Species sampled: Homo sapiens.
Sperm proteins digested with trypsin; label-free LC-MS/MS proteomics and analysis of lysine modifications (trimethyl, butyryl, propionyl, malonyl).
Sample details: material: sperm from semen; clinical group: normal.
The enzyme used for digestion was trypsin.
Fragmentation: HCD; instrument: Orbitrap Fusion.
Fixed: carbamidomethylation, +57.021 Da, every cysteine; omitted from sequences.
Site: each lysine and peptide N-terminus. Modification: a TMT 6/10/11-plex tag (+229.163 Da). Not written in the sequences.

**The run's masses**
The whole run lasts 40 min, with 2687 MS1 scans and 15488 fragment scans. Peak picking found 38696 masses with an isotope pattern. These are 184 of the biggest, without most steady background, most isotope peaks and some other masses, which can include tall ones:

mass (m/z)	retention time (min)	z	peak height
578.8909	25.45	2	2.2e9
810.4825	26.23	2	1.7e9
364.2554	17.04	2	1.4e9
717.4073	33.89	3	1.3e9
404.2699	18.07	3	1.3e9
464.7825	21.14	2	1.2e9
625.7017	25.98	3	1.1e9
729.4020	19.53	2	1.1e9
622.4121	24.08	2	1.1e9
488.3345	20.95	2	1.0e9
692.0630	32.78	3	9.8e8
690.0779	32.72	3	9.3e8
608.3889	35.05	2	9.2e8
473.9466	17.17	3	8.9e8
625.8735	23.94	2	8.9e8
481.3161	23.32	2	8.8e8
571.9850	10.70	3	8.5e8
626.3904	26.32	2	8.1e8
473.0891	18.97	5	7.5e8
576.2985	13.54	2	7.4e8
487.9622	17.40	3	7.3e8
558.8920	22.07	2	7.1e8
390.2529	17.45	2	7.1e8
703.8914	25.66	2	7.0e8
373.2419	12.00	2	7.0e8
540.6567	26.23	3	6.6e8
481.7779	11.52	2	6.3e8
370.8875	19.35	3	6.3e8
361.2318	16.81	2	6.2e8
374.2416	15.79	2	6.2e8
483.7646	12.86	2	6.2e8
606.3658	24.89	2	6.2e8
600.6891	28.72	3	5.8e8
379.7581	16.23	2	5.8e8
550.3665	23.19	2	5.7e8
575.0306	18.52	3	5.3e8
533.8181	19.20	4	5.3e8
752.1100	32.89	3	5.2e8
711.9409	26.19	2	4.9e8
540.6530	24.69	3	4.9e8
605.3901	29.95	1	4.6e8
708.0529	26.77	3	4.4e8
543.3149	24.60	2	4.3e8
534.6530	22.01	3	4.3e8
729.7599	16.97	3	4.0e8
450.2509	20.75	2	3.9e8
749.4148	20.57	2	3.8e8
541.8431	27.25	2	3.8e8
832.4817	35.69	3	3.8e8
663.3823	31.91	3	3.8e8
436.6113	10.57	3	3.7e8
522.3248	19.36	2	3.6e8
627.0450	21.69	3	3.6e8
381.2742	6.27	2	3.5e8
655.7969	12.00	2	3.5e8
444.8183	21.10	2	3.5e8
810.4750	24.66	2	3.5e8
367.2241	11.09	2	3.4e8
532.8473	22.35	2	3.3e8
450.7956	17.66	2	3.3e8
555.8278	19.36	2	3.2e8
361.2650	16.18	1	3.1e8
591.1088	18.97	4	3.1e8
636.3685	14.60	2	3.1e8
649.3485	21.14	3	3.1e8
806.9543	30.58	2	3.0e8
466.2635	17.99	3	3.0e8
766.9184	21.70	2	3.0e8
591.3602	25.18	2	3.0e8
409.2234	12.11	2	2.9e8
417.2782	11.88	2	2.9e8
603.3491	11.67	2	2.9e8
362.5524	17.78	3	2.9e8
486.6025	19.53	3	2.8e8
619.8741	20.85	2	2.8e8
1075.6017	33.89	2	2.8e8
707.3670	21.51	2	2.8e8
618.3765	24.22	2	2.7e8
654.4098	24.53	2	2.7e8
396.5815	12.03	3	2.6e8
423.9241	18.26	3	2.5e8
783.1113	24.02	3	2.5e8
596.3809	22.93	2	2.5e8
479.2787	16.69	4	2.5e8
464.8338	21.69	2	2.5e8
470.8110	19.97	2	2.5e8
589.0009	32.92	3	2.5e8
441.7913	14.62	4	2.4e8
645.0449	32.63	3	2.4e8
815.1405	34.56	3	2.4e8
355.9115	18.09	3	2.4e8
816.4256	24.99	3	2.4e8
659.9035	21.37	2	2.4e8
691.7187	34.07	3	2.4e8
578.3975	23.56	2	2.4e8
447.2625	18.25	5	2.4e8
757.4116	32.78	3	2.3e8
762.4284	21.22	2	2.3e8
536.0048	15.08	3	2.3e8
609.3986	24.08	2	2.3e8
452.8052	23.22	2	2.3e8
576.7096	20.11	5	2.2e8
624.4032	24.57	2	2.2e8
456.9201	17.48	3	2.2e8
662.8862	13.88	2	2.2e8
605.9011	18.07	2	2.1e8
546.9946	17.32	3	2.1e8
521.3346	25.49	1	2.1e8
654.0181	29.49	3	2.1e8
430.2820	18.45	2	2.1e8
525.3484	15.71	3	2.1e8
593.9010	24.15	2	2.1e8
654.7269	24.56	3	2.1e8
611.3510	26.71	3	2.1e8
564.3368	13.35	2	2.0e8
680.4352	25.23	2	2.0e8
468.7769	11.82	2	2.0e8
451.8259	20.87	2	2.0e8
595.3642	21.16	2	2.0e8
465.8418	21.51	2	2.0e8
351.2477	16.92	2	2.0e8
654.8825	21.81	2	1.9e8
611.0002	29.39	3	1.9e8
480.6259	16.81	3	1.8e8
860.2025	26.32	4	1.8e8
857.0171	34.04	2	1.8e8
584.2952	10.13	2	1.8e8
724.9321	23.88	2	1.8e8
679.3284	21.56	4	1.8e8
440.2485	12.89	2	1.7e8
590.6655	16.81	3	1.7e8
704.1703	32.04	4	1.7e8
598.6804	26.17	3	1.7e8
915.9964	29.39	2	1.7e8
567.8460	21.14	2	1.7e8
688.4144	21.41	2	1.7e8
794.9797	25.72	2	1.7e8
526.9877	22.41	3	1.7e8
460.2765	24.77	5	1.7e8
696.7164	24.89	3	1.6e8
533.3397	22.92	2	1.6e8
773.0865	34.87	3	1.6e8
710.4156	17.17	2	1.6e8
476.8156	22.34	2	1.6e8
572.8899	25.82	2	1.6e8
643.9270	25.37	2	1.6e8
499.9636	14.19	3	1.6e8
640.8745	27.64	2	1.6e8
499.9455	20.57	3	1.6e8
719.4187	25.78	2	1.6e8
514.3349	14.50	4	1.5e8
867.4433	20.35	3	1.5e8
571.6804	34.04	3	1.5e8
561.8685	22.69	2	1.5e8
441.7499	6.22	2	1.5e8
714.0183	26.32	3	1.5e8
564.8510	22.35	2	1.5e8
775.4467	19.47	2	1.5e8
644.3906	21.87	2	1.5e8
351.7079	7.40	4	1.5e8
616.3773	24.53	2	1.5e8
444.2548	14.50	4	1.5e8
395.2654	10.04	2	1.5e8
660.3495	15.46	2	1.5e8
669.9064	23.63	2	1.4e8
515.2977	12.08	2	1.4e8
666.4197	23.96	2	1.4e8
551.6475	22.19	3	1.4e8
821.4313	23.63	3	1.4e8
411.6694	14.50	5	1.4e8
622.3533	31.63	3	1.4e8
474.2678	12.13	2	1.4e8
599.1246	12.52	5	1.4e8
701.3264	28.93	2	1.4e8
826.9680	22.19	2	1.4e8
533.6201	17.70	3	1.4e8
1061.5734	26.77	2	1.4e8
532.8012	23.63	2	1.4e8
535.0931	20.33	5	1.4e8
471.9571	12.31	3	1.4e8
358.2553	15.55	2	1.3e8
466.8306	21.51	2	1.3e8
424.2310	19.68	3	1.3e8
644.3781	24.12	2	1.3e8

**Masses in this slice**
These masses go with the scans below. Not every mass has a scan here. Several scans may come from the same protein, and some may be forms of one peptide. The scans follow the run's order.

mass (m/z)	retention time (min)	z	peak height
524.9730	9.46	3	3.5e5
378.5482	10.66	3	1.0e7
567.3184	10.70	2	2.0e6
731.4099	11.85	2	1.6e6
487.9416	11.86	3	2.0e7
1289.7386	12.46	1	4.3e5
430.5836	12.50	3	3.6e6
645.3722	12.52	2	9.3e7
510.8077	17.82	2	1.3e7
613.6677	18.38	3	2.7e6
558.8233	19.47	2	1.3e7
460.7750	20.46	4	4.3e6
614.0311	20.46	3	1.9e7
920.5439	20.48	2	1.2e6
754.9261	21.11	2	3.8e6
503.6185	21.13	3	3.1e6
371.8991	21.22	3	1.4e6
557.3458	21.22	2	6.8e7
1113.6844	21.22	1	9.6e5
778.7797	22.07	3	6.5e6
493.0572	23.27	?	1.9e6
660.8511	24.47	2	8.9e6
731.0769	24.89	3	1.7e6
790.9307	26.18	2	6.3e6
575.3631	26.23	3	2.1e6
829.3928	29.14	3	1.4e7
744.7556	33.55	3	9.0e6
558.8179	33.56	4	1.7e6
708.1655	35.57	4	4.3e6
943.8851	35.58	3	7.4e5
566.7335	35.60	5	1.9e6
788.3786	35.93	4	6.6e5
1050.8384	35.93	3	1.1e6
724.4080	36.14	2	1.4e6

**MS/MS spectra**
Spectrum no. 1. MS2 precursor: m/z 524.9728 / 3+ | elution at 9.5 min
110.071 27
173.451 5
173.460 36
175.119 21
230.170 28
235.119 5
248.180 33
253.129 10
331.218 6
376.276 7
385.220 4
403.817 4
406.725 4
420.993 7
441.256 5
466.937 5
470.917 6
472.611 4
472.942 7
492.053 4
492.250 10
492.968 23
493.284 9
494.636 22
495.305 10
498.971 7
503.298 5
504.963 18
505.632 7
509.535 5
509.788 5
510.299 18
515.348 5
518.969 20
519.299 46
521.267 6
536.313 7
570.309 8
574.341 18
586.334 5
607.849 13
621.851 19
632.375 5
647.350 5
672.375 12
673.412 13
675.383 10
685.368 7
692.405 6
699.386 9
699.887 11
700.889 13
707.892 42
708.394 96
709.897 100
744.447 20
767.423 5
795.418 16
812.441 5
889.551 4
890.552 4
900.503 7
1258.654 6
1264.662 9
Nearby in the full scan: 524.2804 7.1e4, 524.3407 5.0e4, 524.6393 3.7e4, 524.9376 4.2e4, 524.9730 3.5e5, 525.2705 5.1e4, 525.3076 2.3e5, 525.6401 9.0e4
Identified fragments:
- imm(H), 110.07
- y(1), 175.12
- intact tag, 230.17
- b(1), 331.22
- y(4)-17^2, 406.73
- b(7)^2, 441.26
- b(3), 503.30
- y(2)-17, 515.35
- precursor-18^3, 518.97
- precursor-17^3, 519.30
- b(8)^2, 521.27
- b(4), 574.34
- y(8)^2, 586.33
- y(9)^2, 621.85
- b(5), 673.41
- y(3)-17, 675.38
- y(3), 692.41
- b(6), 744.45
- y(4)-17, 812.44
- y(5), 900.50
Putative peptide: TATAVAHCKR
Estimated probability: 0.99

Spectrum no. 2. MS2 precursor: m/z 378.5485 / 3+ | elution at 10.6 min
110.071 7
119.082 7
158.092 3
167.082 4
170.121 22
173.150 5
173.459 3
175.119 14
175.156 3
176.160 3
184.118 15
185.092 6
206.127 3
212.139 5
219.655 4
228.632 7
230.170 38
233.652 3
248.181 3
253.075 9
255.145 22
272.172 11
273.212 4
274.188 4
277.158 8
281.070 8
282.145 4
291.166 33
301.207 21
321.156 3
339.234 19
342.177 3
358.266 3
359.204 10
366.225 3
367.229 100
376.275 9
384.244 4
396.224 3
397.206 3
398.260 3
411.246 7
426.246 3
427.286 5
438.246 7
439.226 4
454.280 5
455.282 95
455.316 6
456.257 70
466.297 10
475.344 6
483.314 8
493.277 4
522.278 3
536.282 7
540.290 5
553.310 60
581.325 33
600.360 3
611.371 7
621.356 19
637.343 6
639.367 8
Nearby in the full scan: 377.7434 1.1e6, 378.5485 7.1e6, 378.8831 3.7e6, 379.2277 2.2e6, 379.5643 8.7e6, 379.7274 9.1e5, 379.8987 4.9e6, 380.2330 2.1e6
Identified fragments:
- imm(H), 110.07
- y(1)-17, 158.09
- int. PS-18, 167.08
- y(1), 175.12
- b(1)^2, 184.12
- int. PS, 185.09
- y(4)^2, 228.63
- intact tag, 230.17
- b(2)^2, 233.65
- y(2)-17, 255.15
- y(2), 272.17
- y(5)^2, 277.16
- int. PPS, 282.15
- b(3)^2, 291.17
- a(1), 339.23
- y(3)-17, 342.18
- y(3), 359.20
- b(1), 367.23
- y(4)-18, 438.25
- y(4)-17, 439.23
- y(4), 456.26
- b(2), 466.30
- y(5)-17, 536.28
- y(5), 553.31
- b(3), 581.33
Putative peptide: HVDPPSPR
Estimated probability: 0.99

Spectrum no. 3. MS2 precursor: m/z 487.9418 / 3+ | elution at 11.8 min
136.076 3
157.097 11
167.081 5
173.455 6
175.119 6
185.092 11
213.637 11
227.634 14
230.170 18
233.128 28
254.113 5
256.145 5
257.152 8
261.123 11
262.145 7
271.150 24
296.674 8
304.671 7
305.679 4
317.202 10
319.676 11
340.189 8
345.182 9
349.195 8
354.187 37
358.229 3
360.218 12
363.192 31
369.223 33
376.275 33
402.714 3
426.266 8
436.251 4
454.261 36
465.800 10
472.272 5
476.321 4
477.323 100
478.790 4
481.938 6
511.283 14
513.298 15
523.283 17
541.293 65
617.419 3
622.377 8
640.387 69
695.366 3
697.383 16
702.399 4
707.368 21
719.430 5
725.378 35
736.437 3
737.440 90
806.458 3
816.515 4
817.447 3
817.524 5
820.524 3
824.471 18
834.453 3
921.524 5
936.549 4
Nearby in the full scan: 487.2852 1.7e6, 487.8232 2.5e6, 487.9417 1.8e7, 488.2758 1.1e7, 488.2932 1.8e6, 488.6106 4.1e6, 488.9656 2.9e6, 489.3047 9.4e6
Identified fragments:
- imm(Y), 136.08
- int. SP-28, 157.10
- int. SP-18, 167.08
- int. SP, 185.09
- b(2)^2, 227.63
- intact tag, 230.17
- int. PY-28, 233.13
- int. PY, 261.12
- b(3)-18^2, 262.15
- b(3)^2, 271.15
- b(1), 317.20
- b(4)^2, 319.68
- b(5)-18^2, 354.19
- y(4)-18^2, 360.22
- b(5)^2, 363.19
- y(4)^2, 369.22
- y(1), 376.28
- b(6)-18^2, 402.71
- a(2), 426.27
- b(2)-18, 436.25
- b(2), 454.26
- y(2), 477.32
- precursor-18^3, 481.94
- a(3), 513.30
- b(3)-18, 523.28
- b(3), 541.29
- y(3)-18, 622.38
- y(3), 640.39
- a(5), 697.38
- b(5)-18, 707.37
- y(4)-18, 719.43
- b(5), 725.38
- y(4), 737.44
- y(5)-18, 806.46
- y(5), 824.47
- y(6), 921.52
Putative peptide: SHSPSPYTK
Estimated probability: 0.99

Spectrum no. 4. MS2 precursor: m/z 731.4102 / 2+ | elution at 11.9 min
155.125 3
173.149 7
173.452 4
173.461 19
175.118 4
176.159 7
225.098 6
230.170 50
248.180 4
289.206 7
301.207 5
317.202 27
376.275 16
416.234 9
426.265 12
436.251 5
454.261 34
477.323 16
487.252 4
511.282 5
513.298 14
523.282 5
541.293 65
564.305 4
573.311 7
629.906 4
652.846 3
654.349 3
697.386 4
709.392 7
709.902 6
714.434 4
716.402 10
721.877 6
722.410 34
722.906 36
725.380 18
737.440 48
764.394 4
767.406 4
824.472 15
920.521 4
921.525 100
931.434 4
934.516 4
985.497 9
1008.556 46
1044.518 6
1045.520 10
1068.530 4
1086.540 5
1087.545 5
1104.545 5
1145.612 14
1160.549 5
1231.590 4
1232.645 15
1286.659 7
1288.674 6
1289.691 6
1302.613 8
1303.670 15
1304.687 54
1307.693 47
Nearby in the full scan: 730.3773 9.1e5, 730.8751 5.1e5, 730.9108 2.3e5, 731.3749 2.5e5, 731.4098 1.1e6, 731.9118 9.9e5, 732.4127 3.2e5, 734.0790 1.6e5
Same neutral mass as scan 3, at another charge and at about the same time. The peaks in common include scan 3's b(2), b(3), b(5), y(1), y(2), y(4), y(5) and y(6).
Identified fragments:
- int. HS, 225.10
- intact tag, 230.17
- a(1), 289.21
- b(1), 317.20
- y(1), 376.28
- a(2), 426.27
- b(2)-18, 436.25
- b(2), 454.26
- y(2), 477.32
- a(3), 513.30
- b(3)-18, 523.28
- b(3), 541.29
- y(8)-18^2, 564.31
- y(8)^2, 573.31
- a(5), 697.39
- precursor-18^2, 722.41
- precursor-18^2 13C, 722.91
- b(5), 725.38
- y(4), 737.44
- y(5), 824.47
- y(6), 921.53
- b(7), 985.50
- y(7), 1008.56
- b(8)-18, 1068.53
- b(8), 1086.54
- b(8) 13C, 1087.55
- y(8), 1145.61
Putative peptide: SHSPSPYTK
Estimated probability: 0.99

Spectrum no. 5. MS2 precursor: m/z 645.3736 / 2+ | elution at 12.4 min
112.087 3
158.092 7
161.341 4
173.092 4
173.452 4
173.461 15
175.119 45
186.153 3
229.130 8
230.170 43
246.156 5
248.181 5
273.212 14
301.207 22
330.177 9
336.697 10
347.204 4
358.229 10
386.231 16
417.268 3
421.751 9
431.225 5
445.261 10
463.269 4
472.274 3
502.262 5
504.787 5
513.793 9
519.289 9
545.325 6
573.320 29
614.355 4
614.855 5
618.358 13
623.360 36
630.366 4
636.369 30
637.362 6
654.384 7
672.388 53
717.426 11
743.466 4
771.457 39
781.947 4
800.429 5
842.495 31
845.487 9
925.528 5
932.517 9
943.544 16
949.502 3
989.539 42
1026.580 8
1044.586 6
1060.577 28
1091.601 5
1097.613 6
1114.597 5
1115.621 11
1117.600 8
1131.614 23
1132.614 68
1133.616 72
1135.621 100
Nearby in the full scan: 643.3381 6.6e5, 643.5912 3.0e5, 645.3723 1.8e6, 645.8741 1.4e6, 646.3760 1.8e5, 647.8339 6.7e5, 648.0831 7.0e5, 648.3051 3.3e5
Identified fragments:
- imm(R-17), 112.09
- y(1)-17, 158.09
- int. AT, 173.09
- y(1), 175.12
- y(2)-17, 229.13
- intact tag, 230.17
- y(2), 246.16
- a(1), 273.21
- b(1), 301.21
- y(3)-17, 330.18
- y(3), 347.20
- b(2), 358.23
- a(3), 417.27
- y(4)-17, 431.23
- b(3), 445.26
- y(5)-17, 502.26
- y(5), 519.29
- a(4), 545.33
- b(4), 573.32
- y(6), 618.36
- precursor-18^2, 636.37
- b(5)-18, 654.38
- b(5), 672.39
- y(7), 717.43
- a(6), 743.47
- b(6), 771.46
- b(7), 842.50
- y(8), 845.49
- b(8)-18, 925.53
- y(9), 932.52
- b(8), 943.54
- y(10), 989.54
- b(9)-18, 1026.58
- b(9), 1044.59
- b(10)-18, 1097.61
- b(10), 1115.62
Putative peptide: AGSQVVATTAR
Estimated probability: 0.99

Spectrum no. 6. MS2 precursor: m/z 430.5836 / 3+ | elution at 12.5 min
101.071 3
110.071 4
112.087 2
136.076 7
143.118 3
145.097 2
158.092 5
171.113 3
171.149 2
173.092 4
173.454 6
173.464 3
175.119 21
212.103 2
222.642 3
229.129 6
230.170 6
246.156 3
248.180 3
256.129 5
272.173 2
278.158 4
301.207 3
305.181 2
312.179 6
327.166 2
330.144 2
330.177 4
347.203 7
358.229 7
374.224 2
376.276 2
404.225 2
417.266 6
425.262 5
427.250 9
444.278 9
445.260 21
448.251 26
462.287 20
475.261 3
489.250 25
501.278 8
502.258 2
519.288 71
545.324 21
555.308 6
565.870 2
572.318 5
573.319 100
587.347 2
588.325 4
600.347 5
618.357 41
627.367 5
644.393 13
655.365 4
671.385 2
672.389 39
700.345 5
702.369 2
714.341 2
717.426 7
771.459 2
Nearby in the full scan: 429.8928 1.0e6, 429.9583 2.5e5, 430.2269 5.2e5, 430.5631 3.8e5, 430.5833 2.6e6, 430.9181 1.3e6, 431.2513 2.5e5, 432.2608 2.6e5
Same neutral mass as scan 5, at another charge and at about the same time. The peaks in common include that scan's b(5), b(6), y(1), y(2), y(3), y(5), y(6) and y(7).
Identified fragments:
- imm(Q), 101.07
- imm(R-17), 112.09
- int. VA-28, 143.12
- int. AT-28, 145.10
- y(1)-17, 158.09
- int. VA, 171.11
- int. AT, 173.09
- y(1), 175.12
- y(2)-17, 229.13
- intact tag, 230.17
- y(2), 246.16
- b(1), 301.21
- y(3)-17, 330.18
- y(3), 347.20
- b(2), 358.23
- a(3), 417.27
- b(3)-18, 427.25
- b(3), 445.26
- y(4), 448.25
- y(5)-18, 501.28
- y(5)-17, 502.26
- y(5), 519.29
- a(4), 545.32
- b(4)-18, 555.31
- b(4), 573.32
- y(6)-18, 600.35
- y(6), 618.36
- a(5), 644.39
- b(5)-17, 655.37
- b(5), 672.39
- y(7), 717.43
- b(6), 771.46
Putative peptide: AGSQVVATTAR
Estimated probability: 0.99

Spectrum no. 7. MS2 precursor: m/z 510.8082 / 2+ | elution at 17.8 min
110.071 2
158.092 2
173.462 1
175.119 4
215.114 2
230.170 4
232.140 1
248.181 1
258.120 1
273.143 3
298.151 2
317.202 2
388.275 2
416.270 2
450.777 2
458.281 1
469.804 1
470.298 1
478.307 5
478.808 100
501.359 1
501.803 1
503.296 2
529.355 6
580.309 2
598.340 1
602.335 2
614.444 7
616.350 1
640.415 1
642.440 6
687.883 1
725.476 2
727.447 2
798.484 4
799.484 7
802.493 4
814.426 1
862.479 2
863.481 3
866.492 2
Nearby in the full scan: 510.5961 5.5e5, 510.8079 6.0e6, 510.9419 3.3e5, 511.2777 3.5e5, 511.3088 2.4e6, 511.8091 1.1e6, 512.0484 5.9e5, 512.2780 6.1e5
Identified fragments:
- y(1)-17, 158.09
- y(1), 175.12
- y(2)-17, 215.11
- intact tag, 230.17
- y(2), 232.14
- b(1), 317.20
- a(2), 388.28
- b(2), 416.27
- precursor-64^2, 478.81
- a(3), 501.36
- precursor-18^2, 501.80
- b(3), 529.36
- a(4), 614.44
- y(6)-64, 640.42
- b(4), 642.44
- b(5)-64, 725.48
Putative peptide: SVLIM(ox)GR
Estimated probability: 0.90

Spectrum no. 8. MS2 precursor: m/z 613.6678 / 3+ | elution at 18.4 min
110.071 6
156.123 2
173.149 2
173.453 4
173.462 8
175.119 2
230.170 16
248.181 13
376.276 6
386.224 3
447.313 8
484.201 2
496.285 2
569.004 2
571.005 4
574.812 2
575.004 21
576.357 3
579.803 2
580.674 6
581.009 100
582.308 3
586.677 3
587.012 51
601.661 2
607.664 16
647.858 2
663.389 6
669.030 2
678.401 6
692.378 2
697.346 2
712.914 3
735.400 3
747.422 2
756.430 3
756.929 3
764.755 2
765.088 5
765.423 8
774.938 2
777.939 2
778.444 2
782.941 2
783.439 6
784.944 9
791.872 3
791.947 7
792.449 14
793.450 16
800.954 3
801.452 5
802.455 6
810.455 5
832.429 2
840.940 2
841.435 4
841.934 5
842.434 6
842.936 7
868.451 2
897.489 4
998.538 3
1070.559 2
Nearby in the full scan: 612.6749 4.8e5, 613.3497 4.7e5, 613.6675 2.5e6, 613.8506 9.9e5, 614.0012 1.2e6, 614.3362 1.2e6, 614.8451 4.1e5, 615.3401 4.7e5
Identified fragments:
- intact tag, 230.17
- y(1), 376.28
- b(2)-98, 386.22
- y(2), 447.31
- b(2), 484.20
- y(3), 576.36
- b(6)-18^2, 579.80
- precursor-98^3, 581.01
- precursor-18^3, 607.66
- b(8)-98^2, 647.86
- y(4), 663.39
- y(8)^2, 678.40
- y(9)-98^2, 712.91
- y(5)-18, 792.45
- y(5), 810.46
- y(6), 897.49
- y(7), 998.54
Putative peptide: SS(ph)KTSFSEAK
Estimated probability: 0.80
Not ruled out: S(ph)SKTSFSEAK (prob. 0.15)

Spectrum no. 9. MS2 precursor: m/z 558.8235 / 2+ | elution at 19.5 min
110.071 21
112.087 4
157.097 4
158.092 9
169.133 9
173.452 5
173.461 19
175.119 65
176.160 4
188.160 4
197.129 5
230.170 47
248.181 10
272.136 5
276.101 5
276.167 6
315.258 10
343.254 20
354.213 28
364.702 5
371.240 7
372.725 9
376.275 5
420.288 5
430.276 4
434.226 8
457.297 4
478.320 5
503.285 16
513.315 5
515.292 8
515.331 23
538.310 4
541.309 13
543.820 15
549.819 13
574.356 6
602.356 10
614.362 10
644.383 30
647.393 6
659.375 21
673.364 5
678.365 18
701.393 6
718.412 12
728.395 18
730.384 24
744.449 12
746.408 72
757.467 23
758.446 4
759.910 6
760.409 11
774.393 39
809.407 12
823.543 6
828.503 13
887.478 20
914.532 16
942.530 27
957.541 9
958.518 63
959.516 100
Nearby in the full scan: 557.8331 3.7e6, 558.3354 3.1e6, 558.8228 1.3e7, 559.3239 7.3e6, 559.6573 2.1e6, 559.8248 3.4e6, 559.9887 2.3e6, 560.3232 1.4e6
Identified fragments:
- imm(R-17), 112.09
- y(1)-17, 158.09
- y(1), 175.12
- intact tag, 230.17
- a(1), 315.26
- b(1), 343.25
- y(3)-17, 354.21
- y(3), 371.24
- b(2), 503.29
- y(5), 515.29
- precursor-18^2, 549.82
- a(3), 574.36
- b(3), 602.36
- y(6), 614.36
- b(4), 659.38
- a(5), 718.41
- b(5)-18, 728.40
- b(5), 746.41
- y(7), 774.39
- a(7), 914.53
- b(7), 942.53
Putative peptide: LCVGSPVR
Estimated probability: 0.99

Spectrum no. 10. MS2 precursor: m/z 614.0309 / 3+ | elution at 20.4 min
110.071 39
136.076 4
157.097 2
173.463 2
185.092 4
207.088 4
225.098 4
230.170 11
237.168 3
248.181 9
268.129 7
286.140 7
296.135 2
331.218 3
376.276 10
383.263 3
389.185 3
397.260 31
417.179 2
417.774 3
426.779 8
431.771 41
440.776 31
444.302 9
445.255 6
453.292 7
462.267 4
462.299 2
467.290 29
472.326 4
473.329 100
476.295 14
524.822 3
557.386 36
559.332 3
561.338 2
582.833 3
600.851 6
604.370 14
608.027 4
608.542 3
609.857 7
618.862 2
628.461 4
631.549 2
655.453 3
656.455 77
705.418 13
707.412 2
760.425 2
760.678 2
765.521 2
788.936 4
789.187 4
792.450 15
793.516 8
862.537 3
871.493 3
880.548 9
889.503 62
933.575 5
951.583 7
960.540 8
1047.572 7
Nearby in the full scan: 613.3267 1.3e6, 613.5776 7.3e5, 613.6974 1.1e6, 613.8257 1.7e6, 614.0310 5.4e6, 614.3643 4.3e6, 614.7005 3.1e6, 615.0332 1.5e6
Identified fragments:
- imm(H), 110.07
- int. PS-28, 157.10
- int. PS, 185.09
- int. HS-18, 207.09
- int. HS, 225.10
- intact tag, 230.17
- y(2)^2, 237.17
- int. PST-18, 268.13
- int. PST, 286.14
- int. HSA, 296.14
- b(1), 331.22
- y(1), 376.28
- b(5)^2, 397.26
- int. PSTM, 417.18
- b(6)-18^2, 431.77
- b(6)^2, 440.78
- b(2), 444.30
- y(6)^2, 445.26
- b(7)-18^2, 467.29
- y(2), 473.33
- b(7)^2, 476.30
- b(8)^2, 524.82
- b(3), 557.39
- b(9)-18^2, 559.33
- y(3), 604.37
- precursor-18^3, 608.03
- b(10)-18^2, 609.86
- b(10)^2, 618.86
- a(4), 628.46
- b(4), 656.46
- y(4), 705.42
- a(5), 765.52
- y(5), 792.45
- b(5), 793.52
- b(6)-18, 862.54
- y(6)-18, 871.49
- b(6), 880.55
- y(6), 889.50
- b(7)-18, 933.58
- b(7), 951.58
- y(7), 960.54
- y(8), 1047.57
Putative peptide: TLLVHSAPSTMPK
Estimated probability: 0.99

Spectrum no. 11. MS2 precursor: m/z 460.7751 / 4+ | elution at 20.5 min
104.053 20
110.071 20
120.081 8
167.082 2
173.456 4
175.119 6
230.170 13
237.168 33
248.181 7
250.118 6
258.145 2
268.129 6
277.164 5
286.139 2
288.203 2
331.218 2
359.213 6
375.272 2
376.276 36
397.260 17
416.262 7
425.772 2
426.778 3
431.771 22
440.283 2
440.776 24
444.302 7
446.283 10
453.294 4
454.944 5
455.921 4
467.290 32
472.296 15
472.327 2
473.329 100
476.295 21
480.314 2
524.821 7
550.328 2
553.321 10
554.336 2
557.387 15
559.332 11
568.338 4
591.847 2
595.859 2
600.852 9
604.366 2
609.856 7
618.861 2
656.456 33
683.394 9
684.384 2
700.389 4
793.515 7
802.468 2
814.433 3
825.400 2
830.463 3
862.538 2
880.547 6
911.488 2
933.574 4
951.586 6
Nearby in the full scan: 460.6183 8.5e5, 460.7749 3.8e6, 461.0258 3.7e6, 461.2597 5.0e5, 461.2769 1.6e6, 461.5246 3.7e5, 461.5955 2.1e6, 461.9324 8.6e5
The same neutral mass as scan 10, in a different charge state and at about the same time. The peaks in common include that scan's b(7), b(7)^2, b(8)^2, b(10)^2, y(1), y(2), y(2)^2 and y(3).
Identified fragments:
- imm(M), 104.05
- imm(H), 110.07
- intact tag, 230.17
- y(2)^2, 237.17
- int. PST-18, 268.13
- int. PST, 286.14
- b(1), 331.22
- y(1), 376.28
- b(5)^2, 397.26
- b(6)-18^2, 431.77
- b(6)^2, 440.78
- b(2), 444.30
- b(7)-18^2, 467.29
- y(2), 473.33
- b(7)^2, 476.30
- b(8)^2, 524.82
- b(3), 557.39
- b(9)-18^2, 559.33
- b(9)^2, 568.34
- y(3), 604.37
- b(10)-18^2, 609.86
- b(10)^2, 618.86
- b(4), 656.46
- b(11)^2, 684.38
- b(5), 793.52
- b(6)-18, 862.54
- b(6), 880.55
- b(7)-18, 933.57
- b(7), 951.59
Putative peptide: TLLVHSAPSTMPK
Estimated probability: 0.99

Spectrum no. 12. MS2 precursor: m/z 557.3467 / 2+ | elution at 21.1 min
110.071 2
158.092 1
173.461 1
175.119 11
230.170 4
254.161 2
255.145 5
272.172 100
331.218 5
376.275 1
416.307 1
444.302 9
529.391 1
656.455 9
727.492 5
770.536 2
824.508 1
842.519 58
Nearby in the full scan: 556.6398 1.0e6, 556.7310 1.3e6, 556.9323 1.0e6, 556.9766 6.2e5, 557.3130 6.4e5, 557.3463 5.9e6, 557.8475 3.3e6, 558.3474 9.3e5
Identified fragments:
- y(1)-17, 158.09
- y(1), 175.12
- intact tag, 230.17
- y(2)-18, 254.16
- y(2)-17, 255.15
- y(2), 272.17
- b(1), 331.22
- a(2), 416.31
- b(2), 444.30
- a(3), 529.39
- b(4), 656.46
- b(5), 727.49
- b(6)-18, 824.51
- b(6), 842.52
Putative peptide: TLLVADPR
Estimated probability: 0.95

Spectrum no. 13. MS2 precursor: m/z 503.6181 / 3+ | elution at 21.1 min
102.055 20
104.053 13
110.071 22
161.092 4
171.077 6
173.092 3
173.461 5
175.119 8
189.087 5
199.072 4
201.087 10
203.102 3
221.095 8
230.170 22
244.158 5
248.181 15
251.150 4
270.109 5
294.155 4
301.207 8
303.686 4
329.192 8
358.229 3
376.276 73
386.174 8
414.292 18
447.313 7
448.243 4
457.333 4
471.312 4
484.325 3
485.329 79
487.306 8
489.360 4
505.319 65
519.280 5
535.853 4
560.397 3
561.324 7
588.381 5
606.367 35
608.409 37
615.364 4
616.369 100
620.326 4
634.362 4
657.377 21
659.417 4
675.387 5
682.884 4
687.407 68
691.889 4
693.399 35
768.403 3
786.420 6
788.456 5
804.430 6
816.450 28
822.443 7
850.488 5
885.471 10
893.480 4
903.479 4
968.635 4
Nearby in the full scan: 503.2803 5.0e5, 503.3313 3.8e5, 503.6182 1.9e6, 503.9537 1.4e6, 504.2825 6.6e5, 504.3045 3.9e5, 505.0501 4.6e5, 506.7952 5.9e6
Identified fragments:
- imm(E), 102.06
- imm(M), 104.05
- int. ST-28, 161.09
- int. ST-18, 171.08
- int. AE-28, 173.09
- int. ST, 189.09
- int. AE, 201.09
- intact tag, 230.17
- y(2)-18^2, 244.16
- b(1), 301.21
- y(3)^2, 303.69
- y(1), 376.28
- b(2), 414.29
- a(3), 457.33
- b(3), 485.33
- y(2)-18, 487.31
- y(2), 505.32
- y(3), 606.37
- b(4), 616.37
- y(4)-18, 675.39
- b(5), 687.41
- y(4), 693.40
- a(6), 788.46
- y(5)-18, 804.43
- b(6), 816.45
- y(5), 822.44
- b(7)-18, 885.47
- y(6), 893.48
- b(7), 903.48
Putative peptide: ALAMAESTEK
Estimated probability: 0.99

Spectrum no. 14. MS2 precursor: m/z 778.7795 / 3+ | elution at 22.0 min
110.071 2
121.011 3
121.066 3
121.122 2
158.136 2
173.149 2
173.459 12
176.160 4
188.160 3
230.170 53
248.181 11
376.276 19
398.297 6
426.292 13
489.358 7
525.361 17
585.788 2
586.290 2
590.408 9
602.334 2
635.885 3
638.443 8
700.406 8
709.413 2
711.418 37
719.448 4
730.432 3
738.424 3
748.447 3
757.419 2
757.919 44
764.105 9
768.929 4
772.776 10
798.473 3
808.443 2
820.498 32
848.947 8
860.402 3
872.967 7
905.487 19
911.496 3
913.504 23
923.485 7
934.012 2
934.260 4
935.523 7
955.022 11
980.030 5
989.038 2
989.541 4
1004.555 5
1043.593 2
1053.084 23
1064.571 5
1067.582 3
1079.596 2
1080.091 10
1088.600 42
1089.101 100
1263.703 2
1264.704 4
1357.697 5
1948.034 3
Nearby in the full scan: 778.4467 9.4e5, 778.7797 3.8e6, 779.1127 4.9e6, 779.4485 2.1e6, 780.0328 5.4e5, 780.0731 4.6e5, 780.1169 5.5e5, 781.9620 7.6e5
Identified fragments:
- intact tag, 230.17
- y(1), 376.28
- a(2), 398.30
- b(2), 426.29
- y(2), 489.36
- b(3), 525.36
- y(3), 590.41
- int. DKE, 602.33
- b(7)^2, 635.89
- b(4), 638.44
- b(8)^2, 700.41
- y(8)^2, 711.42
- y(4), 719.45
- b(9)^2, 757.92
- y(9)^2, 768.93
- precursor-18^3, 772.78
- b(5), 798.47
- b(10)^2, 808.44
- y(5), 820.50
- y(10)^2, 848.95
- b(11)^2, 872.97
- y(11)^2, 905.49
- b(6), 913.50
- b(12)^2, 923.49
- y(6), 935.52
- y(12)^2, 955.02
- b(13)^2, 980.03
- y(13)^2, 1004.56
- y(7), 1064.57
Putative peptide: PVVICDKEDTETIK
Estimated probability: 0.99

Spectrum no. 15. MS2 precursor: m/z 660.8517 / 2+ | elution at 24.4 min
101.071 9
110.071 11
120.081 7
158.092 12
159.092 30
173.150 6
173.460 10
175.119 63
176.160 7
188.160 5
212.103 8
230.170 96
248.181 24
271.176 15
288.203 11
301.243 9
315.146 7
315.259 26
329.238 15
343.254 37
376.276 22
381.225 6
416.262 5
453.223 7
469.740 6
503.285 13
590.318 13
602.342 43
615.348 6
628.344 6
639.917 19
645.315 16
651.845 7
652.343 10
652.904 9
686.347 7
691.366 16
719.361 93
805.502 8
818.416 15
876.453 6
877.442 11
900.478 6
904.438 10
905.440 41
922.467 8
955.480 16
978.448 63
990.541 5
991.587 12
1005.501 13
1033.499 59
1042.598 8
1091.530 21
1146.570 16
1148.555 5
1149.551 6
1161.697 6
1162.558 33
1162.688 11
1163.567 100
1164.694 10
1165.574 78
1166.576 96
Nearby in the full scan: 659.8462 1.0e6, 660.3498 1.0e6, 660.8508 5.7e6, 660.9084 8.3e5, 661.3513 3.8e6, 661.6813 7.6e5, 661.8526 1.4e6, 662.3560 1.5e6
Identified fragments:
- imm(Q), 101.07
- y(1)-17, 158.09
- imm(W), 159.09
- y(1), 175.12
- intact tag, 230.17
- y(2)-17, 271.18
- y(2), 288.20
- int. WQ, 315.15
- a(1), 315.26
- b(1), 343.25
- y(3), 416.26
- b(2), 503.29
- b(3), 590.32
- y(4), 602.34
- precursor-18^2, 651.85
- precursor-17^2, 652.34
- a(4), 691.37
- b(4), 719.36
- y(6), 818.42
- a(5), 877.44
- b(5), 905.44
- y(7), 978.45
- a(6), 1005.50
- b(6), 1033.50
Putative peptide: ICSEWQIR
Estimated probability: 0.99

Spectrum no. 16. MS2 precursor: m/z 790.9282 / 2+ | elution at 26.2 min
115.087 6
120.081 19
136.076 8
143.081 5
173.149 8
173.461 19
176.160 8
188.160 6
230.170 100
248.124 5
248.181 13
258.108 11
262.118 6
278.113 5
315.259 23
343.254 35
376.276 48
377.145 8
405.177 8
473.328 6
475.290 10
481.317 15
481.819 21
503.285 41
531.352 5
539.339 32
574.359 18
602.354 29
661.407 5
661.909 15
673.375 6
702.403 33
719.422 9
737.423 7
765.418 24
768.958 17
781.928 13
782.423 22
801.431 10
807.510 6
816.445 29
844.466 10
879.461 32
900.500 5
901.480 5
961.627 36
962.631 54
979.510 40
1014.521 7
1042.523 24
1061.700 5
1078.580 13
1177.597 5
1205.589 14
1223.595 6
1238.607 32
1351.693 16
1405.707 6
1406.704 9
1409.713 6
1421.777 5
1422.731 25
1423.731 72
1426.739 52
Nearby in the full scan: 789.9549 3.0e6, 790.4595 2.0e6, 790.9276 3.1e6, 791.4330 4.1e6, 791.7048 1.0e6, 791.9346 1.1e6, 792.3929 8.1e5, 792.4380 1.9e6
Identified fragments:
- imm(Y), 136.08
- intact tag, 230.17
- int. YN, 278.11
- a(1), 315.26
- b(1), 343.25
- y(1), 376.28
- a(2), 475.29
- b(2), 503.29
- y(2), 539.34
- a(3), 574.36
- b(3), 602.35
- y(3), 702.40
- a(4), 737.42
- b(4), 765.42
- precursor-18^2, 781.93
- precursor-17^2, 782.42
- y(4), 816.45
- b(5), 879.46
- y(5), 979.51
- b(6), 1042.52
- y(6), 1078.58
- a(7), 1177.60
- b(7), 1205.59
- y(7), 1238.61
Putative peptide: LCVYNYYK
Estimated probability: 0.99

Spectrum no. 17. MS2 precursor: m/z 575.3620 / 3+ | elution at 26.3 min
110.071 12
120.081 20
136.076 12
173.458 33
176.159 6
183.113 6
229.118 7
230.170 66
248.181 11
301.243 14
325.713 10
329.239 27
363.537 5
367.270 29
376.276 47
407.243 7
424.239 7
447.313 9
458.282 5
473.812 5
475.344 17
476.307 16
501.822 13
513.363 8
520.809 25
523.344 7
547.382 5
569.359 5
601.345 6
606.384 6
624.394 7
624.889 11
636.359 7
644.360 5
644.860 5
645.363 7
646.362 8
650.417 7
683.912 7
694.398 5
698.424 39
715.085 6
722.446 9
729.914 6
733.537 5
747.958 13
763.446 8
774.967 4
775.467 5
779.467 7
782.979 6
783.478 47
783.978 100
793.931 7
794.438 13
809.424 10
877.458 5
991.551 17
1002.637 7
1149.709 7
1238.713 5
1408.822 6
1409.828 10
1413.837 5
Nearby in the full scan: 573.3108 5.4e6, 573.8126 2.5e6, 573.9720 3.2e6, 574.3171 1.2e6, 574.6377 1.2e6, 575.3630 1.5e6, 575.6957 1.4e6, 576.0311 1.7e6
Identified fragments:
- imm(F), 120.08
- intact tag, 230.17
- a(1), 301.24
- b(1), 329.24
- y(2)^2, 367.27
- y(1), 376.28
- b(2), 476.31
- y(5)^2, 501.82
- a(3), 547.38
- precursor-18^3, 569.36
- y(7)^2, 624.89
- y(8)^2, 698.42
- b(4), 722.45
- y(2), 733.54
- b(5), 779.47
- b(7), 991.55
- y(5), 1002.64
- y(6), 1149.71
Putative peptide: VFVFGPDKK
Estimated probability: 0.99

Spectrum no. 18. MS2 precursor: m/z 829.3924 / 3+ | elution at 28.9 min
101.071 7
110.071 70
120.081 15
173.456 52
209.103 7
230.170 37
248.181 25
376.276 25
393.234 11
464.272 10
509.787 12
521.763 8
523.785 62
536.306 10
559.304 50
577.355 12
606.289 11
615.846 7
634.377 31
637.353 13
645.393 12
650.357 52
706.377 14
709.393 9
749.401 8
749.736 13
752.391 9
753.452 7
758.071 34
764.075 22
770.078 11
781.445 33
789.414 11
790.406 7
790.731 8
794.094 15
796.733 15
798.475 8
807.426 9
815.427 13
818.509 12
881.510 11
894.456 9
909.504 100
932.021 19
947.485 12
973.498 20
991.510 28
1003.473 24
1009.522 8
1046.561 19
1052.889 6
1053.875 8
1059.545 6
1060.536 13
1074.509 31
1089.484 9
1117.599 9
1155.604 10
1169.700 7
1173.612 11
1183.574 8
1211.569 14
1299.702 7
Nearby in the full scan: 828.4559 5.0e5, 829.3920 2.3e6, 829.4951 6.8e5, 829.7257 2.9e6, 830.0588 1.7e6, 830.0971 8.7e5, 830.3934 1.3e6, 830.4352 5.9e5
Identified fragments: -
Putative peptide: no confident match

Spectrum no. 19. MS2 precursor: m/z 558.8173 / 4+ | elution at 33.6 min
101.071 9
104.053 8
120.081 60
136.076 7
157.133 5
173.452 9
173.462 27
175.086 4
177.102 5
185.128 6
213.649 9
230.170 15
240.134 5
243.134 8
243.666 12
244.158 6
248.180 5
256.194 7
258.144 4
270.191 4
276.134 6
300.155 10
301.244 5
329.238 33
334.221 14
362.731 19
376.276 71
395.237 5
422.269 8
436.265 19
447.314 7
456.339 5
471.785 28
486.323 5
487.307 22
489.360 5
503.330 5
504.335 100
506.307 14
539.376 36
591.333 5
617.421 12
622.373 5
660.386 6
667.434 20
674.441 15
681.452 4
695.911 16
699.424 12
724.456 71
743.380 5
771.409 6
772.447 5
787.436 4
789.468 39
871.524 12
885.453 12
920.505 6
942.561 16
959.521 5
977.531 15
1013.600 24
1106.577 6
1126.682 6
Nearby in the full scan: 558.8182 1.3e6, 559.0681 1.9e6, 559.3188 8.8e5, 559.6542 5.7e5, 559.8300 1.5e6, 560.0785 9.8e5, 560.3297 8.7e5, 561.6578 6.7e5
Identified fragments:
- imm(Q), 101.07
- imm(M), 104.05
- imm(F), 120.08
- int. AL-28, 157.13
- int. AL, 185.13
- intact tag, 230.17
- int. LE, 243.13
- y(2)-17^2, 244.16
- int. GFA, 276.13
- int. LEG, 300.16
- a(1), 301.24
- b(1), 329.24
- y(1), 376.28
- y(5)^2, 395.24
- y(2)-18, 486.32
- y(2)-17, 487.31
- y(2), 504.34
- b(3), 539.38
- y(3), 617.42
- b(4), 667.43
- y(4), 674.44
- b(5), 724.46
- y(5)-17, 772.45
- y(5), 789.47
- b(6), 871.52
- y(6), 920.51
- b(7), 942.56
- y(7), 977.53
- b(8), 1013.60
- y(8), 1106.58
- b(9), 1126.68
Putative peptide: VPLQGFAALEGMN(deam)GIQK
Estimated probability: 0.99

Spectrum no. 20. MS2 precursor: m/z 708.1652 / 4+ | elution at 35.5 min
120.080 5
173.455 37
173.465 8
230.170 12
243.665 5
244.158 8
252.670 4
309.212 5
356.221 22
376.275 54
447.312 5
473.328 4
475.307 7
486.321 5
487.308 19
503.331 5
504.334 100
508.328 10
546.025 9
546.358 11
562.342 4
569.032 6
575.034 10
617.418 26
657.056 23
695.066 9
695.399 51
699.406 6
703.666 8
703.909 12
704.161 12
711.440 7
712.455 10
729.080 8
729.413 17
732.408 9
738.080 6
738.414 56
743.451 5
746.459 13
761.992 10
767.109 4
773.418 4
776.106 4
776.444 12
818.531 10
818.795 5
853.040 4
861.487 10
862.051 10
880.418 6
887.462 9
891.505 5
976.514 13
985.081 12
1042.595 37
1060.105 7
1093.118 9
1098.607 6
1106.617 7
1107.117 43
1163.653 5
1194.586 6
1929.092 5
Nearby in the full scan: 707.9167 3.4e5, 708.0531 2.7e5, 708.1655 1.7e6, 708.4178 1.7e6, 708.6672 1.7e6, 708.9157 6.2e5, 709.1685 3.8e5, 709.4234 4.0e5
Identified fragments:
- intact tag, 230.17
- y(2)-17^2, 244.16
- y(2)^2, 252.67
- y(3)^2, 309.21
- b(4)^2, 356.22
- y(1), 376.28
- b(8)^3, 475.31
- y(2)-18, 486.32
- y(2)-17, 487.31
- y(2), 504.33
- b(9)^3, 508.33
- b(10)^3, 546.03
- b(10)^3 13C, 546.36
- b(11)^3, 575.03
- y(3), 617.42
- b(13)^3, 657.06
- b(14)^3, 695.40
- precursor-18^4, 703.67
- precursor-17^4, 703.91
- precursor-17^4 13C, 704.16
- b(4), 711.44
- b(8)^2, 712.46
- b(15)^3, 738.41
- y(4), 746.46
- b(9)^2, 761.99
- b(16)^3, 776.11
- b(16)^3 13C, 776.44
- b(10)^2, 818.53
- b(17)^3, 818.80
- b(11)-18^2, 853.04
- y(5), 861.49
- b(11)^2, 862.05
- y(6), 976.51
- b(13)^2, 985.08
- b(14)^2, 1042.60
- y(14)^2, 1060.11
- b(15)-17^2, 1098.61
- b(15)^2, 1107.12
- b(16)^2, 1163.65
- y(8), 1194.59
Putative peptide: RLPDLIKEVLSMDDEIQK
Estimated probability: 0.99

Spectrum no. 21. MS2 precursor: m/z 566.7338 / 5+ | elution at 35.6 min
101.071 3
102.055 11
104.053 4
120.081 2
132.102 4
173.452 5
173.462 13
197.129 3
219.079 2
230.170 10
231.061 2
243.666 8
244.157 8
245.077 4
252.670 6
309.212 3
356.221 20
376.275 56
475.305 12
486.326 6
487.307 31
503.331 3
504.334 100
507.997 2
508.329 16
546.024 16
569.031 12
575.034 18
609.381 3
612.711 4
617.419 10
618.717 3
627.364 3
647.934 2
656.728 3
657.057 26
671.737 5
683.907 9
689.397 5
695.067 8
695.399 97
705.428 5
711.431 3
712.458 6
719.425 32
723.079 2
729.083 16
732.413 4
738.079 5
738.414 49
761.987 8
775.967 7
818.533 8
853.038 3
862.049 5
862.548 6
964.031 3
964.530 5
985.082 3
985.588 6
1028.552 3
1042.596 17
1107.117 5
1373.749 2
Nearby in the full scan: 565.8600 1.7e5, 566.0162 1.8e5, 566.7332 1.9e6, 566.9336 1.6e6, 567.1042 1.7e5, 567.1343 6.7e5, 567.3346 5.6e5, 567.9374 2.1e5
Same neutral mass as scan 20, at another charge and at about the same time. Shared peaks include scan 20's b(14)^3, b(15)^2, b(15)^3, y(1), y(2), y(2)^2, y(3) and y(3)^2.
Identified fragments:
- imm(Q), 101.07
- imm(E), 102.06
- imm(M), 104.05
- int. SM, 219.08
- intact tag, 230.17
- int. DD, 231.06
- y(2)-17^2, 244.16
- int. DE, 245.08
- y(2)^2, 252.67
- y(3)^2, 309.21
- b(4)^2, 356.22
- y(1), 376.28
- b(8)^3, 475.31
- y(2)-18, 486.33
- y(2)-17, 487.31
- y(2), 504.33
- b(9)^3, 508.33
- b(10)^3, 546.02
- b(11)^3, 575.03
- y(3), 617.42
- b(12)^3, 618.72
- b(7)^2, 647.93
- b(13)^3, 657.06
- b(14)^3, 695.40
- b(4), 711.43
- b(8)^2, 712.46
- b(15)^3, 738.41
- b(9)^2, 761.99
- b(10)^2, 818.53
- b(11)-18^2, 853.04
- b(11)^2, 862.05
- b(11)^2 13C, 862.55
- b(13)^2, 985.08
- b(13)^2 13C, 985.59
- b(14)^2, 1042.60
- b(15)^2, 1107.12
Putative peptide: RLPDLIKEVLSMDDEIQK
Estimated probability: 0.99

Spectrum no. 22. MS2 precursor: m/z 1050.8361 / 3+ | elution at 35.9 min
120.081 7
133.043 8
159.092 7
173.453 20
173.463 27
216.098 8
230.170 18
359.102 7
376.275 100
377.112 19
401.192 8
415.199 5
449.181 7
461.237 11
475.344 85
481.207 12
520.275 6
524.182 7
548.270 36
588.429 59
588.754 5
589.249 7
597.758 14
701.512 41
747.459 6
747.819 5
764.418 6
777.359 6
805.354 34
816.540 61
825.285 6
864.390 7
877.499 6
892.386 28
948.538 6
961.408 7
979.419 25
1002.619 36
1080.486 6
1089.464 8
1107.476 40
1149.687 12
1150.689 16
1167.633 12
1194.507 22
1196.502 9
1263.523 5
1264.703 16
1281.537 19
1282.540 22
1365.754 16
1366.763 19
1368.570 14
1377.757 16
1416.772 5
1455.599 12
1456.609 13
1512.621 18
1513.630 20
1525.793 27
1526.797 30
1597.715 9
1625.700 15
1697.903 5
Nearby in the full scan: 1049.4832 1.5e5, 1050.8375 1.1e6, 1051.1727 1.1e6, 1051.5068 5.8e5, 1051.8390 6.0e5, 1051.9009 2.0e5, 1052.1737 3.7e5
Identified fragments:
- imm(F), 120.08
- imm(C(cam)), 133.04
- imm(W), 159.09
- int. SQ, 216.10
- intact tag, 230.17
- int. CTD-18, 359.10
- y(1), 376.28
- int. CTD, 377.11
- int. WDL, 415.20
- int. DFW, 449.18
- b(2), 461.24
- y(2), 475.34
- a(3), 520.28
- int. CTDF, 524.18
- b(3), 548.27
- y(3), 588.43
- y(4), 701.51
- a(5), 777.36
- b(5), 805.35
- y(5), 816.54
- a(6), 864.39
- b(6), 892.39
- b(7)-18, 961.41
- b(7), 979.42
- y(6), 1002.62
- b(8)-18, 1089.46
- b(8), 1107.48
- y(7), 1149.69
- y(7) 13C, 1150.69
- b(9), 1194.51
- b(10)-18, 1263.52
- y(8), 1264.70
- b(10), 1281.54
- b(10) 13C, 1282.54
- y(9), 1365.75
- y(9) 13C, 1366.76
- b(11), 1368.57
- b(12), 1455.60
- b(12) 13C, 1456.61
- b(13), 1512.62
- b(13) 13C, 1513.63
- y(10), 1525.79
- y(10) 13C, 1526.80
- a(14), 1597.72
- b(14), 1625.70
Putative peptide: ACSPCSSQSSSSGICTDFWDLLVK
Estimated probability: 0.99

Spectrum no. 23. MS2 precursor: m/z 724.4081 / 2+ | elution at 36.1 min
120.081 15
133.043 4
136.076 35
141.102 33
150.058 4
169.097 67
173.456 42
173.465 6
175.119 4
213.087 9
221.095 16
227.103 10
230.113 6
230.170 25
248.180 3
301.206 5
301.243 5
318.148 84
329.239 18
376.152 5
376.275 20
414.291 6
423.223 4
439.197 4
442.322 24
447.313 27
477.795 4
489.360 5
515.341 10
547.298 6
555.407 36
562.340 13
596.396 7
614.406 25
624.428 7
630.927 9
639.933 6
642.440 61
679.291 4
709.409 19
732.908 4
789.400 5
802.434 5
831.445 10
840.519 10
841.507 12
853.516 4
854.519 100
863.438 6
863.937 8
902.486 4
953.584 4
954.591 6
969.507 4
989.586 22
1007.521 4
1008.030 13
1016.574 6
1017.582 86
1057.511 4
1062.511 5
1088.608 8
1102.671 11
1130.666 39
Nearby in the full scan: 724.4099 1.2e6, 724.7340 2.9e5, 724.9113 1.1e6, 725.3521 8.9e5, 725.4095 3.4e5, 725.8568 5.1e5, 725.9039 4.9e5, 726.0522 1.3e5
Identified fragments:
- imm(Y), 136.08
- int. PA-28, 141.10
- y(1), 150.06
- int. PA, 169.10
- int. PD, 213.09
- y(2), 221.10
- intact tag, 230.17
- a(1), 301.24
- y(3), 318.15
- b(1), 329.24
- int. PDY, 376.15
- b(2), 442.32
- b(3), 555.41
- b(4)-18, 624.43
- b(4), 642.44
- b(6), 854.52
- a(7), 989.59
- b(7), 1017.58
- a(8), 1102.67
- b(8), 1130.67
Putative peptide: VLLSPDYLPAM
Estimated probability: 0.99

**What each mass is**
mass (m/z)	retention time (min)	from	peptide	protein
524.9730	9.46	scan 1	TATAVAHCKR	RPS16
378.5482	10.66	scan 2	HVDPPSPR	SPATA6
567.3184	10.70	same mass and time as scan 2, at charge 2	HVDPPSPR	SPATA6
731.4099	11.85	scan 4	SHSPSPYTK	SPATA6
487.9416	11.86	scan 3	SHSPSPYTK	SPATA6
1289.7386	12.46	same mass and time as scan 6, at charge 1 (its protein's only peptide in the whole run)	AGSQVVATTAR	FUNDC2 (rests on one peptide)
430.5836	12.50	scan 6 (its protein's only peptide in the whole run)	AGSQVVATTAR	FUNDC2 (rests on one peptide)
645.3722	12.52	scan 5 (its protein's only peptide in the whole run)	AGSQVVATTAR	FUNDC2 (rests on one peptide)
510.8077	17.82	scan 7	SVLIM(ox)GR	GFPT1
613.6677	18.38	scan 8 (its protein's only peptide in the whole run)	SS(ph)KTSFSEAK (site uncertain)	CXorf66 (rests on one peptide)
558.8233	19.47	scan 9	LCVGSPVR	HUWE1
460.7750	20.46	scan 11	TLLVHSAPSTMPK	SPATA6
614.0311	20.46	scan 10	TLLVHSAPSTMPK	SPATA6
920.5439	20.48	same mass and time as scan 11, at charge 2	TLLVHSAPSTMPK	SPATA6
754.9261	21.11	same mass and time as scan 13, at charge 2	ALAMAESTEK	HUWE1
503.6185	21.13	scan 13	ALAMAESTEK	HUWE1
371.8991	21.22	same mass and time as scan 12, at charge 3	TLLVADPR	RPS16
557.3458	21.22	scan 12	TLLVADPR	RPS16
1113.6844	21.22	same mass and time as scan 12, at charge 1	TLLVADPR	RPS16
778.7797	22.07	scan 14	PVVICDKEDTETIK	GFPT1
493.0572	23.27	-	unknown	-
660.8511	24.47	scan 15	ICSEWQIR	THSD4
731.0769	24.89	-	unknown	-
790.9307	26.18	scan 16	LCVYNYYK	THSD4
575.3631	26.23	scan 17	VFVFGPDKK	PRDX6
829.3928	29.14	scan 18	unknown	-
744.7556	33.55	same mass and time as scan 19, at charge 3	VPLQGFAALEGMN(deam)GIQK	HUWE1
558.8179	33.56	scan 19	VPLQGFAALEGMN(deam)GIQK	HUWE1
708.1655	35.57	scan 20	RLPDLIKEVLSMDDEIQK	GFPT1
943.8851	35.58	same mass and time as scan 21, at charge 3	RLPDLIKEVLSMDDEIQK	GFPT1
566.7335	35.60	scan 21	RLPDLIKEVLSMDDEIQK	GFPT1
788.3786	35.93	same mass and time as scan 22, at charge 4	ACSPCSSQSSSSGICTDFWDLLVK	HUWE1
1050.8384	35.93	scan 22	ACSPCSSQSSSSGICTDFWDLLVK	HUWE1
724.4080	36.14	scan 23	VLLSPDYLPAM	HUWE1

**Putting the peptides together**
- Scans 1 and 12: 2 peptides of Small ribosomal subunit protein uS9 (RPS16, P62249). These scans cover residues 18-27 and 118-125 of its 146 residues.
- Scans 2, 3, 4, 10 and 11: 3 peptides of Spermatogenesis-associated protein 6 (SPATA6, Q9NWH7). These scans cover residues 215-223, 260-267 and 338-350 of its 488 residues.
- Scans 7, 14, 20 and 21: 3 peptides of Glutamine--fructose-6-phosphate aminotransferase [isomerizing] 1 (GFPT1, Q06210). These scans cover residues 530-547, 557-563 and 634-647 of its 699 residues.
- Scans 9, 13, 19, 22 and 23: 5 peptides of E3 ubiquitin-protein ligase HUWE1 (HUWE1, Q7Z6Z7). These scans cover residues 633-643, 1073-1080, 2163-2172, 3371-3394 and 4306-4322 of its 4374 residues.
- Scans 15 and 16: 2 peptides of Thrombospondin type-1 domain-containing protein 4 (THSD4, Q6ZMP0). These scans cover residues 735-742 and 990-997 of its 1018 residues.